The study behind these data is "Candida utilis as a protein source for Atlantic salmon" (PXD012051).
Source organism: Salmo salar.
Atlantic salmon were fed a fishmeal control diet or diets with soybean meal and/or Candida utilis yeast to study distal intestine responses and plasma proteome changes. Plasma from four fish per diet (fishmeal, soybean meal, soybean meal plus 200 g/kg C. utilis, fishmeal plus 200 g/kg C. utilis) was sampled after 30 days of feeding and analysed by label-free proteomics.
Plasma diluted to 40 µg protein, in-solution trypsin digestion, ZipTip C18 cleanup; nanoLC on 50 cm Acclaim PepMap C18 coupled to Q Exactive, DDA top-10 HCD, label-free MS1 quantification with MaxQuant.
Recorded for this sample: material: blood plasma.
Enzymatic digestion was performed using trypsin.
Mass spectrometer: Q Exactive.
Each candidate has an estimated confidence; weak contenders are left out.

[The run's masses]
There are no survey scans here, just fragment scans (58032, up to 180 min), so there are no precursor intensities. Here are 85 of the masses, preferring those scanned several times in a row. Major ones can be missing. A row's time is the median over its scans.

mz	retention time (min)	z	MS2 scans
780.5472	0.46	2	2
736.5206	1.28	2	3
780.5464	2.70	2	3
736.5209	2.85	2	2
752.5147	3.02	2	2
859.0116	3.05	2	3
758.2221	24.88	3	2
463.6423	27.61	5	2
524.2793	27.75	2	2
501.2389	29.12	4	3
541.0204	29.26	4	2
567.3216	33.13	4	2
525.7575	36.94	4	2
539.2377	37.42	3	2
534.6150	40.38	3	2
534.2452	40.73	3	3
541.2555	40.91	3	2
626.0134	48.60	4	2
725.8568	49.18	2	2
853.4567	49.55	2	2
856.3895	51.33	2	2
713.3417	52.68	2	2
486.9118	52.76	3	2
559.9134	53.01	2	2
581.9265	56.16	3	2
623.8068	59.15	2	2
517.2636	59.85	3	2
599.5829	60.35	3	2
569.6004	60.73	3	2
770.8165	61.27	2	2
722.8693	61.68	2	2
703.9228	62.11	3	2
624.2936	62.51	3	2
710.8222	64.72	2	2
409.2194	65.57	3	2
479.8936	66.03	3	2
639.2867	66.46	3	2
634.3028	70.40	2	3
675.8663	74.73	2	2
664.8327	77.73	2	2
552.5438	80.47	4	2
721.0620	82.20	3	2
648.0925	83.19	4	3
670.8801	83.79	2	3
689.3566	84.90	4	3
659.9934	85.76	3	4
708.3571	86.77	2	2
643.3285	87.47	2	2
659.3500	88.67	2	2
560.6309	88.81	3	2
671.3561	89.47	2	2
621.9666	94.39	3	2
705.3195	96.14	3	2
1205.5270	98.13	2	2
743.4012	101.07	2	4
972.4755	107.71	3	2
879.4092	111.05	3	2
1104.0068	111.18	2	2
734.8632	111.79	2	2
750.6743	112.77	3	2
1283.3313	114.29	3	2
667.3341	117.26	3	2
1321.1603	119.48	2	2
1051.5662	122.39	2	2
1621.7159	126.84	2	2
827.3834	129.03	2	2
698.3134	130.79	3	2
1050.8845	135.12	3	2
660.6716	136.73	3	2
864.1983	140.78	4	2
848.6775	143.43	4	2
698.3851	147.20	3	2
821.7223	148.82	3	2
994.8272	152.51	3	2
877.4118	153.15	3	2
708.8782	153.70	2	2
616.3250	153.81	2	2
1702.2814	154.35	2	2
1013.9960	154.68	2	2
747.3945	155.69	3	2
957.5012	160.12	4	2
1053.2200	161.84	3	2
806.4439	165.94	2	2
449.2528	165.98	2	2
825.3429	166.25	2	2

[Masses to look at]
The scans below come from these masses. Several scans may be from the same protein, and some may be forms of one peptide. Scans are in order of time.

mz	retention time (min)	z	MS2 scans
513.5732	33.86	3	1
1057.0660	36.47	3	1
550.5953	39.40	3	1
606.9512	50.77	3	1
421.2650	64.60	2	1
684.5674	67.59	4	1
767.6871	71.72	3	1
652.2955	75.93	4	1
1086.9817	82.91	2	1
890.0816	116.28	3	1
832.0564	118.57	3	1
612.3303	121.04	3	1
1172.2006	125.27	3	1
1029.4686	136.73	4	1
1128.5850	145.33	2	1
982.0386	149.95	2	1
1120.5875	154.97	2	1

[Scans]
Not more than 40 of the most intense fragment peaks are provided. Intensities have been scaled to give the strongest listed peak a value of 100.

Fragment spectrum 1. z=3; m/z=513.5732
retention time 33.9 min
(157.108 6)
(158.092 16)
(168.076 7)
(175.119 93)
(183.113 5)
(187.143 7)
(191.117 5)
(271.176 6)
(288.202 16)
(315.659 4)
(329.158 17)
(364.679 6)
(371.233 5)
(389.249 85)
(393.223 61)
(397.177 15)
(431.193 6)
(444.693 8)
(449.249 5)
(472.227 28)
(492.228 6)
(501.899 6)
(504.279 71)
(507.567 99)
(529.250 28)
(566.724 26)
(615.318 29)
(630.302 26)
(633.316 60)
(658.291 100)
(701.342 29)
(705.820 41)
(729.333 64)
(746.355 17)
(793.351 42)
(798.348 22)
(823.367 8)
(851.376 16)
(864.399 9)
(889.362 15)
Call: QGFRGEAC[Carbamidomethyl]EDTLR
Estimated confidence: 99%
Protein: Complement component C8 alpha chain (c8a, A0A1S3LZ65)
Identified fragments: b6-NH3 at 658.291, precursor-H2O+++ at 507.567, y1 at 175.119, y3 at 389.249, y4 at 504.279, b7-NH3 at 729.333, y5 at 633.316, y6 at 793.351, y12++ at 705.820, y5-H2O at 615.318, b5-NH3 at 529.250, b4-NH3 at 472.227, b10-H2O++ at 566.724, b7 at 746.355, b6-H2O++ at 329.158, a2 at 158.092, y2 at 288.202, y6++ at 397.177, b8-NH3 at 889.362, y7 at 864.399, b8-H2O++ at 444.693, b2-H2O at 168.076, y2-NH3 at 271.176, b7-H2O++ at 364.679, y1-H2O at 157.108, y3-H2O at 371.233

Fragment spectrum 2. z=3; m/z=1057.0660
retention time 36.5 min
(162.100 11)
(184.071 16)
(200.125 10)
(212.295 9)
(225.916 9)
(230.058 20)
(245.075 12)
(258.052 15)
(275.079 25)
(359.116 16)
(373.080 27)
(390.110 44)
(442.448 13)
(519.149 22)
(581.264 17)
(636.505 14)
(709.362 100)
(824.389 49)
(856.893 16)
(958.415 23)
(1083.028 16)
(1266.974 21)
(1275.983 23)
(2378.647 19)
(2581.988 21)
Call: C[Carbamidomethyl]NDEVDC[Carbamidomethyl]DDESDEKDC[Carbamidomethyl]EQVDYRQDK as its M+3 isotope
Estimated confidence: 90%
Protein: Complement component C8 alpha chain (c8a, A0A1S3LZ65)
Identified fragments: y5 at 709.362, y6 at 824.389, b3 at 390.110, b3-NH3 at 373.080, b2 at 275.079, b4 at 519.149, y13++ at 856.893, b2-NH3 at 258.052, int. DE at 245.075

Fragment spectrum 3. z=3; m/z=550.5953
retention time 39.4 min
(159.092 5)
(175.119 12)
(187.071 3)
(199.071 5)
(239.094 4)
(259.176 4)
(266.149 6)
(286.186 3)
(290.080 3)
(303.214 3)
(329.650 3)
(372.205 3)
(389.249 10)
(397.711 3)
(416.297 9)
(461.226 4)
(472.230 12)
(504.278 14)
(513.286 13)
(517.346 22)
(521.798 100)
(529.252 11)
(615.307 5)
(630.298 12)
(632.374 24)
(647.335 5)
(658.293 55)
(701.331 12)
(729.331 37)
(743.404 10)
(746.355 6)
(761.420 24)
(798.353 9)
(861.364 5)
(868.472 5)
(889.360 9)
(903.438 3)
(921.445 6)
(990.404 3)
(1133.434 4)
Call: [Gln->pyro-Glu]-QGFRGEAC[Carbamidomethyl]EDTLRK
Estimated confidence: 99%
Protein: Complement component C8 alpha chain (c8a, A0A1S3LZ65)
Identified fragments: b6 at 658.293, b7 at 729.331, y5 at 632.374, y6 at 761.420, y4 at 517.346, a6 at 630.298, b4 at 472.230, b5 at 529.252, y6-H2O at 743.404, b8 at 889.360, y3 at 416.297, y7 at 921.445, a8 at 861.364, y4++ at 259.176, b10 at 1133.434, y7++ at 461.226, y2 at 303.214, y2-NH3 at 286.186, b6++ at 329.650, int. C[Carbamidomethyl]E at 290.080, int. GE at 187.071, y7-H2O at 903.438, y6-H2O++ at 372.205

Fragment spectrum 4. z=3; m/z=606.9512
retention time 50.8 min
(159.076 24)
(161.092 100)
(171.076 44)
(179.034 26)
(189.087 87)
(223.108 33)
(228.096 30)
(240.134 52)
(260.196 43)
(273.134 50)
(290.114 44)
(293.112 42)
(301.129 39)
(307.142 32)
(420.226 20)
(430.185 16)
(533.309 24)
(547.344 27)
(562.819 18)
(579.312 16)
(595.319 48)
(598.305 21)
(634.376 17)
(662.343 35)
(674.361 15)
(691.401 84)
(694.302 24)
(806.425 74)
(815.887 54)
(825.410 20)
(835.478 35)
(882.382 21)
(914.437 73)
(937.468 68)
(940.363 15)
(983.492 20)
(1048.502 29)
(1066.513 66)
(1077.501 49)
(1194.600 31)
Call: STGSYEKEMDGSSSLIK
Estimated confidence: 99%
Protein: Complement component C8 alpha chain (c8a, A0A1S3LZ65)
Identified fragments: a2 at 161.092, b2 at 189.087, y7 at 691.401, y8 at 806.425, y9 at 937.468, y10 at 1066.513, y15++ at 815.887, b2-H2O at 171.076, y2 at 260.196, int. YE at 293.112, y11 at 1194.600, b3-H2O at 228.096, y10-H2O at 1048.502, y5 at 547.344, int. TG at 159.076, b8 at 882.382, y6 at 634.376

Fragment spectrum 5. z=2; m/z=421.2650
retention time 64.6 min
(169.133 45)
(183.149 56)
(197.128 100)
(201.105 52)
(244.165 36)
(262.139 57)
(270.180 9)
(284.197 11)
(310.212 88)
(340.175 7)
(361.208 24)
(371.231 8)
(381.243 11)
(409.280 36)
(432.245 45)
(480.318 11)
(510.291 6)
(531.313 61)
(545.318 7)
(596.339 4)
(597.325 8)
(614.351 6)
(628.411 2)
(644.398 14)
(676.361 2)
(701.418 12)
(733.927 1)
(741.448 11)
Call: not identified

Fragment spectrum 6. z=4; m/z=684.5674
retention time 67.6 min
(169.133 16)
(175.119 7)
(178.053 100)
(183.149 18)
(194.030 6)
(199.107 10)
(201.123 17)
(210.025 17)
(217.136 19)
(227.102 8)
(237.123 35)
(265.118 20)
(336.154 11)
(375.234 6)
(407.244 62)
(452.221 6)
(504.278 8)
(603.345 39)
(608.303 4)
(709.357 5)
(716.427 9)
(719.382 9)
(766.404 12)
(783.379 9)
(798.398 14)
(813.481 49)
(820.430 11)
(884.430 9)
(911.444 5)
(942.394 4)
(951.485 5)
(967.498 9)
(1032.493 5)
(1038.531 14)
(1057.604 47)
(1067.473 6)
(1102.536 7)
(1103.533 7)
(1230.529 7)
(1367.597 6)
Call: KLIYDAFC[Carbamidomethyl]ENLHYNEDEKNYR as its M+1 isotope
Estimated confidence: 85%
Close rivals: KLIYDAFC[Carbamidomethyl]EN[Deamidated]LHYNEDEKNYR (5%)
Protein: Complement component C8 alpha chain (c8a, A0A1S3LZ65)
Identified fragments (top candidate): y5+++ at 237.123, b3-H2O++ at 169.133, y9 at 1230.529, y1 at 175.119, y3 at 452.221, y8 at 1067.473, y10 at 1367.597, y5 at 709.357, y14++ at 942.394

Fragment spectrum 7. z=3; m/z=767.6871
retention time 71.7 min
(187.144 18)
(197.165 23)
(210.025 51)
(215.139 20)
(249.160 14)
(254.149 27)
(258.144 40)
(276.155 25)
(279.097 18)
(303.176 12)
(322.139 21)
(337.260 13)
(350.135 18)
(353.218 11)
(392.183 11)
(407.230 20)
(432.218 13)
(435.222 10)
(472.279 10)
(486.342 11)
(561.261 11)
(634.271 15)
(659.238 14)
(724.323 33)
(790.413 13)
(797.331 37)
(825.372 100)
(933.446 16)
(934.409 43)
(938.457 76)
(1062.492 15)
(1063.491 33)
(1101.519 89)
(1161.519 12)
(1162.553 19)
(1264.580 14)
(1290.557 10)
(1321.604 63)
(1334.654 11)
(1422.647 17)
Call: KLIYDAFC[Carbamidomethyl]ENLHYNEDEK
Estimated confidence: 90%
Protein: Complement component C8 alpha chain (c8a, A0A1S3LZ65)
Identified fragments: y2-H2O at 258.144, y6 at 797.331, y2 at 276.155, y5 at 634.271, b3-H2O at 337.260, y9 at 1161.519, y10 at 1290.557
Probably co-isolated: ITGYYITYEEAGR, 2+, precursor 768.37. Ions: b2 at 215.139, y3 at 303.176, y4 at 432.218, b4 at 435.222, y5 at 561.261, y6 at 724.323, y7 at 825.372, y8 at 938.457, y9 at 1101.519, y10 at 1264.580, y11 at 1321.604, y12 at 1422.647

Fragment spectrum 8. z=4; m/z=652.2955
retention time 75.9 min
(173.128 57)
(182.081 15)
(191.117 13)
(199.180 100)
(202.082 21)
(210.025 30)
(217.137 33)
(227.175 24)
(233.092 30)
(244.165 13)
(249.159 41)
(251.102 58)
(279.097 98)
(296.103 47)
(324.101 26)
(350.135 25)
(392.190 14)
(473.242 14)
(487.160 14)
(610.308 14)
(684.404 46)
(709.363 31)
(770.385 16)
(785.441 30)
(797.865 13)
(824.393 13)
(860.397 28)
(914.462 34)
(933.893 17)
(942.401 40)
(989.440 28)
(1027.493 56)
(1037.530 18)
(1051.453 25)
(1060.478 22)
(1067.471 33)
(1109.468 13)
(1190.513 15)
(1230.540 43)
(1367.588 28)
Call: LIYDAFC[Carbamidomethyl]ENLHYNEDEKNYR
Estimated confidence: 90%
Protein: Complement component C8 alpha chain (c8a, A0A1S3LZ65)
Identified fragments: a2 at 199.180, y9 at 1230.540, y14++ at 942.401, y8 at 1067.471, y5 at 709.363, y10 at 1367.588, int. YDA at 350.135, y16++ at 1051.453, b2 at 227.175, y14-NH3++ at 933.893, y12++ at 797.865, b9-NH3 at 1109.468, y6 at 824.393

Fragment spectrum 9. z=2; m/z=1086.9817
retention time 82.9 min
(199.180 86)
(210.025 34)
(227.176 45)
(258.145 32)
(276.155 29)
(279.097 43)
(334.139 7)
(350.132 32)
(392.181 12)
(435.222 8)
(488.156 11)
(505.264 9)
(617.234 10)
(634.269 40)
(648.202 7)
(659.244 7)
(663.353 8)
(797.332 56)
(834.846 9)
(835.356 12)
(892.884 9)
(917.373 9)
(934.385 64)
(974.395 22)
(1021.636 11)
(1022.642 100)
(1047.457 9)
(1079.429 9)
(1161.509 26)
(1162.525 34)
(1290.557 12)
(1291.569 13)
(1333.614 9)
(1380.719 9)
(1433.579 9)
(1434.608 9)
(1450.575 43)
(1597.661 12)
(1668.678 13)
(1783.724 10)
Against scan 7, the neutral mass is about 128.09 Da lighter. Recurring here: that scan's y2, y5, y6, y9 and y10.
Call: LIYDAFC[Carbamidomethyl]ENLHYNEDEK
Estimated confidence: 99%
Protein: Complement component C8 alpha chain (c8a, A0A1S3LZ65)
Identified fragments: a2 at 199.180, y7 at 934.385, y6 at 797.332, b2 at 227.176, y11 at 1450.575, int. YD at 279.097, y5 at 634.269, y2-H2O at 258.145, int. YDA at 350.132, y2 at 276.155, y9 at 1161.509, y10 M+1 at 1291.569, y13 at 1668.678, int. IYD at 392.181, y10 at 1290.557, y12 at 1597.661, y14 at 1783.724, y5-NH3 at 617.234, b4 at 505.264, y8 at 1047.457, y7-NH3 at 917.373, y11-NH3 at 1433.579, y13++ at 834.846, int. DAF at 334.139

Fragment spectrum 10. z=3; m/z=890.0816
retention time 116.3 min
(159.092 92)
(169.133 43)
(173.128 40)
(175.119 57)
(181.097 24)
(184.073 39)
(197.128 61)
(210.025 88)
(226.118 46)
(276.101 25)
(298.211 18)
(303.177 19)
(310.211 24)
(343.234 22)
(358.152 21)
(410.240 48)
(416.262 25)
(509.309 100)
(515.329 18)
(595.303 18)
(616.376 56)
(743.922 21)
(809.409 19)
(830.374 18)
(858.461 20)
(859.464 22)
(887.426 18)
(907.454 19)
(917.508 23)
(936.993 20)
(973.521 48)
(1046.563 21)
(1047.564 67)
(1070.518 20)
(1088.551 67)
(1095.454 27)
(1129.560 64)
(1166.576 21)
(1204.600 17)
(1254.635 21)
Call: VDQEPVLVYC[Carbamidomethyl]DMEDGGGWTVIQR as its M+2 isotope
Estimated confidence: 90%
Protein: Fibrinogen like 1B (fgl1b, A0ABM3EQU2)
Identified fragments: immonium W at 159.092, y10 at 1088.551, y1 at 175.119, y5 at 616.376, y9 at 973.521, y3 at 416.262, int. PVL at 310.211, int. GGGW at 358.152, y2 at 303.177, y4 at 515.329

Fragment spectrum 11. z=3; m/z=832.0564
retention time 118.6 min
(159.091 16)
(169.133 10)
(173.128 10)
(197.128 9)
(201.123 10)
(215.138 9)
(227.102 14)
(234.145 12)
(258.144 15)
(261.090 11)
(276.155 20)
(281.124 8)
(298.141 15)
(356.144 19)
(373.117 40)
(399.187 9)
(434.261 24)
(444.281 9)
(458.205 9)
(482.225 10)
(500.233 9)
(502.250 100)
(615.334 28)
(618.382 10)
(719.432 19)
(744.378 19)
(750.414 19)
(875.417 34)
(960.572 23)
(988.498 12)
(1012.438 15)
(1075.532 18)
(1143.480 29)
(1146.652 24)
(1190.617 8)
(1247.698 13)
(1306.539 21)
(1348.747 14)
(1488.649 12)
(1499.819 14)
Call: SEGLMLHEDMYLSLMELPEEK
Estimated confidence: 99%
Protein: Complement component C8 alpha chain (c8a, A0A1S3LZ65)
Identified fragments: y4 at 502.250, y7 at 875.417, b10 at 1143.480, y5 at 615.334, b11 at 1306.539, y2 at 276.155, y6 at 744.378, int. PEE at 356.144, y9 at 1075.532, b9 at 1012.438, y2-H2O at 258.144, int. PE at 227.102, y8 at 988.498, b13-H2O at 1488.649, int. ME at 261.090, int. LS at 201.123, int. LS-CO at 173.128
Probably co-isolated: DSITTWQITAISLSK, 2+, precursor 832.45. Ions: y2 at 234.145, y4 at 434.261, y6 at 618.382, y7 at 719.432, y9 at 960.572, y10 at 1146.652, y11 at 1247.698, y12 at 1348.747

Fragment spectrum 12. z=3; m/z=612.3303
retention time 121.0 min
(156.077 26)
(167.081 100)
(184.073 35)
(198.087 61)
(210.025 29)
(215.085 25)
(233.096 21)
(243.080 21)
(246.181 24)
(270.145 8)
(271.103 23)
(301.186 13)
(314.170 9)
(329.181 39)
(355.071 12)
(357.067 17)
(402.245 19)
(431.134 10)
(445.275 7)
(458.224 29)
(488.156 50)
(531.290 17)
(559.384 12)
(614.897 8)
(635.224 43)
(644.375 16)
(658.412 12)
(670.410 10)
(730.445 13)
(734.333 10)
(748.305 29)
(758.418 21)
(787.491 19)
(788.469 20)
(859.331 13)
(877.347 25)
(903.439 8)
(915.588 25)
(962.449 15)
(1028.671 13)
Call: EMDGSSSLIKDIVTLVK
Estimated confidence: 99%
Protein: Complement component C8 alpha chain (c8a, A0A1S3LZ65)
Identified fragments: y8 at 915.588, y2 at 246.181, a2 at 233.096, b2-H2O at 243.080, y7 at 787.491, y14++ at 730.445, y9 at 1028.671, y12++ at 658.412, y5 at 559.384, y11++ at 614.897

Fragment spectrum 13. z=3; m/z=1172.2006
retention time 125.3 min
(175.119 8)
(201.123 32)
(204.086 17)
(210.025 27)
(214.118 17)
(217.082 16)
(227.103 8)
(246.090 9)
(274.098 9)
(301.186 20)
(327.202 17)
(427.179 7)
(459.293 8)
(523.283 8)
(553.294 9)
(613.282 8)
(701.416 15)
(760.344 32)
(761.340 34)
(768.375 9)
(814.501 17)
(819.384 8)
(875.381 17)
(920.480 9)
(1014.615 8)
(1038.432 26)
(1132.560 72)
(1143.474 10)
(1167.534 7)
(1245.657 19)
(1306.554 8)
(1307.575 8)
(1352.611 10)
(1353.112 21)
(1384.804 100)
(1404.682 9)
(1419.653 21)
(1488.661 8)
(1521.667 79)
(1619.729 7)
Call: SEGLMLHEDMYLSLMELPEEKYDFGMYSR as its M+1 isotope
Estimated confidence: 90%
Protein: Complement component C8 alpha chain (c8a, A0A1S3LZ65)
Identified fragments: y12 at 1521.667, y12++ at 761.340, y6 at 760.344, y8 at 1038.432, b12 at 1419.653, y7 at 875.381, b2 at 217.082, b10 at 1143.474, b3 at 274.098, b7 at 768.375, y5 at 613.282, y1 at 175.119, b11 at 1306.554, b13-H2O at 1488.661, b14 at 1619.729

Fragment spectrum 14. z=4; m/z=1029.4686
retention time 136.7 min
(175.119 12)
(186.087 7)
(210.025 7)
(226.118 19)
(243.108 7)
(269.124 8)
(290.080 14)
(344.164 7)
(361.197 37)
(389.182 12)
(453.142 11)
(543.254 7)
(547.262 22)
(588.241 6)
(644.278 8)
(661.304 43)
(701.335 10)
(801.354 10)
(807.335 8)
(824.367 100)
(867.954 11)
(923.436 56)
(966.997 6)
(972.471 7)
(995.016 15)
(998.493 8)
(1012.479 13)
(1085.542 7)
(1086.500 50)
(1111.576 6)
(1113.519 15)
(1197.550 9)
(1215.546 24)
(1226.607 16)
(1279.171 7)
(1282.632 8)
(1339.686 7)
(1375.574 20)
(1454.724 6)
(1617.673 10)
Call: GTQGFNILTGEFVDHVLDPQYYGGQC[Carbamidomethyl]EYVYNGEWR as its M+3 isotope
Estimated confidence: 50%
Close rivals: GTQGFN[Deamidated]ILTGEFVDHVLDPQYYGGQC[Carbamidomethyl]EYVYNGEWR as its M+2 isotope (30%); GTQGFNILTGEFVDHVLDPQ[Deamidated]YYGGQC[Carbamidomethyl]EYVYNGEWR as its M+2 isotope (10%)
Protein: Complement component C8 alpha chain (c8a, A0A1S3LZ65)
Identified fragments (top candidate): y6 at 824.367, y7 at 923.436, y8 at 1086.500, y5 at 661.304, y2 at 361.197, y9 at 1215.546, y4 at 547.262, y10 at 1375.574, int. PQ at 226.118, int. C[Carbamidomethyl]E at 290.080, y1 at 175.119, int. PQY at 389.182, int. C[Carbamidomethyl]EY at 453.142, y13 at 1617.673, y5-NH3 at 644.278, y6-NH3 at 807.335, b3-H2O at 269.124, int. QG at 186.087, int. GGQ at 243.108, b18++ at 972.471, b6-NH3 at 588.241

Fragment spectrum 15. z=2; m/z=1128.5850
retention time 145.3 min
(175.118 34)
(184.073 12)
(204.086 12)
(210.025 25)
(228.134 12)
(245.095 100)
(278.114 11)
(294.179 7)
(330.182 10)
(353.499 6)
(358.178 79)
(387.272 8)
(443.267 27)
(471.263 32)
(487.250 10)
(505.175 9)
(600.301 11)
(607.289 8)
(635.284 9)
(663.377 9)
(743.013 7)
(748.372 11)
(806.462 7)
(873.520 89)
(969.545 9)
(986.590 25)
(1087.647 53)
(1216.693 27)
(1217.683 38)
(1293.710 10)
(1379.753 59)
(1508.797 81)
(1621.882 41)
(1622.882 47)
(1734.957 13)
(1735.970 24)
Call: YNPM[Oxidation]LIEYETLPIFELVR
Estimated confidence: 99%
Protein: Complement component C8 alpha chain (c8a, A0A1S3LZ65)
Identified fragments: int. PM[Oxidation] at 245.095, y7 at 873.520, y12 at 1508.797, int. PM[Oxidation]L at 358.178, y11 at 1379.753, y9 at 1087.647, y13 M+1 at 1622.882, y13 at 1621.882, y1 at 175.118, int. PM[Oxidation]LI at 471.263, y10 at 1216.693, y8 at 986.590, y14 M+1 at 1735.970, y14 at 1734.957, b2 at 278.114, b6 at 748.372, int. PM[Oxidation]LIE at 600.301, b5 at 635.284, y5 at 663.377, b4-NH3 at 505.175, y3 at 387.272, a5 at 607.289

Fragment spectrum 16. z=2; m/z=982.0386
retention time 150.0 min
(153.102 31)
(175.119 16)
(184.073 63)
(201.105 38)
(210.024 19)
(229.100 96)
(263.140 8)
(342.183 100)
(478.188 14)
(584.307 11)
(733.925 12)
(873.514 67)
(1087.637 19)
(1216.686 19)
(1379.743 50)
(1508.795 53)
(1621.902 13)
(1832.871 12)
Against scan 15, this peptide measures about 293.09 Da lighter. The peaks in common include that scan's y1, y7, y9, y10, y11 and y12. Moved by the same mass: scan 15's b5 to 342.183 (b3 here).
Call: PMLIEYETLPIFELVR
Estimated confidence: 99%
Protein: Complement component C8 alpha chain (c8a, A0A1S3LZ65)
Identified fragments: b3 at 342.183, b2 at 229.100, y7 at 873.514, y12 at 1508.795, y11 at 1379.743, a2 at 201.105, y10 at 1216.686, y9 at 1087.637, y1 at 175.119, b5 at 584.307

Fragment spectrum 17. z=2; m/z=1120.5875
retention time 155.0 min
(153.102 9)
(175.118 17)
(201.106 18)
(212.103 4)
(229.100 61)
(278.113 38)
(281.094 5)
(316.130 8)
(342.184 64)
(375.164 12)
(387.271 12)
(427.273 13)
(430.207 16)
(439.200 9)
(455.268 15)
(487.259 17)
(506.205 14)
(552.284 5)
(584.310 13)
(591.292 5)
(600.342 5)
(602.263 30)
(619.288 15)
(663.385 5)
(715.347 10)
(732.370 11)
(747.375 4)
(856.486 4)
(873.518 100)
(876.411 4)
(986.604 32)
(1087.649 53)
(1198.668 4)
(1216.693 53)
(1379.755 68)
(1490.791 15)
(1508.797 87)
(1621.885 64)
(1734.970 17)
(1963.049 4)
Against scan 15, the neutral mass is about 15.99 Da lighter. The peaks in common include that scan's y7, y8, y9, y10, y11, y12, y13 and y14. Moved by the same mass: that scan's b5 to 619.288, b6 to 732.370.
Call: YNPMLIEYETLPIFELVR
Estimated confidence: 99%
Protein: Complement component C8 alpha chain (c8a, A0A1S3LZ65)
Identified fragments: y7 at 873.518, y12 at 1508.797, y11 at 1379.755, int. PML at 342.184, y13 at 1621.885, int. PM at 229.100, y9 at 1087.649, y10 at 1216.693, b2 at 278.113, y8 at 986.604, b5-NH3 at 602.263, int. PM-CO at 201.106, y1 at 175.118, y14 at 1734.970, int. MLIE at 487.259, y12-H2O at 1490.791, b5 at 619.288, int. PMLI at 455.268, b4 at 506.205, int. PMLIE at 584.310, y3 at 387.271, b3 at 375.164, b6 at 732.370, b6-NH3 at 715.347, a5 at 591.292, y10-NH3++ at 600.342, y5 at 663.385, int. PMLIEY at 747.375, int. NP at 212.103, y16 at 1963.049, y7-NH3 at 856.486, y10-H2O at 1198.668

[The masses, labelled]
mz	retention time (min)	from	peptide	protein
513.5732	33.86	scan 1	QGFRGEAC[Carbamidomethyl]EDTLR	c8a
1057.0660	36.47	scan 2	C[Carbamidomethyl]NDEVDC[Carbamidomethyl]DDESDEKDC[Carbamidomethyl]EQVDYRQDK as its M+3 isotope	c8a
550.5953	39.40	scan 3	[Gln->pyro-Glu]-QGFRGEAC[Carbamidomethyl]EDTLRK	c8a
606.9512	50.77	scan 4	STGSYEKEMDGSSSLIK	c8a
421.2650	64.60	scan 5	unlabelled	-
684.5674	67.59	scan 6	KLIYDAFC[Carbamidomethyl]ENLHYNEDEKNYR as its M+1 isotope	c8a
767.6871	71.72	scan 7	KLIYDAFC[Carbamidomethyl]ENLHYNEDEK	c8a
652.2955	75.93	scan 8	LIYDAFC[Carbamidomethyl]ENLHYNEDEKNYR	c8a
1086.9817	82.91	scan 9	LIYDAFC[Carbamidomethyl]ENLHYNEDEK	c8a
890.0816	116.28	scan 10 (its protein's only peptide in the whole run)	VDQEPVLVYC[Carbamidomethyl]DMEDGGGWTVIQR as its M+2 isotope	fgl1b (rests on one peptide)
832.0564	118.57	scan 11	SEGLMLHEDMYLSLMELPEEK	c8a
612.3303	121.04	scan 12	EMDGSSSLIKDIVTLVK	c8a
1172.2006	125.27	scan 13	SEGLMLHEDMYLSLMELPEEKYDFGMYSR as its M+1 isotope	c8a
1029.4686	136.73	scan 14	GTQGFNILTGEFVDHVLDPQYYGGQC[Carbamidomethyl]EYVYNGEWR as its M+3 isotope (uncertain)	c8a
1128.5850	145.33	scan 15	YNPM[Oxidation]LIEYETLPIFELVR	c8a
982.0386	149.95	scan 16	PMLIEYETLPIFELVR	c8a
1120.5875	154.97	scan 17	YNPMLIEYETLPIFELVR	c8a

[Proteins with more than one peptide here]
- Scans 1, 2, 3, 4, 6, 7, 8, 9, 11, 12, 13, 14, 15, 16 and 17: 14 peptides of Complement component C8 alpha chain (c8a, A0A1S3LZ65). These scans cover residues 147-171, 184-239, 331-359, 432-455, 483-500 and 553-566 of its 615 residues.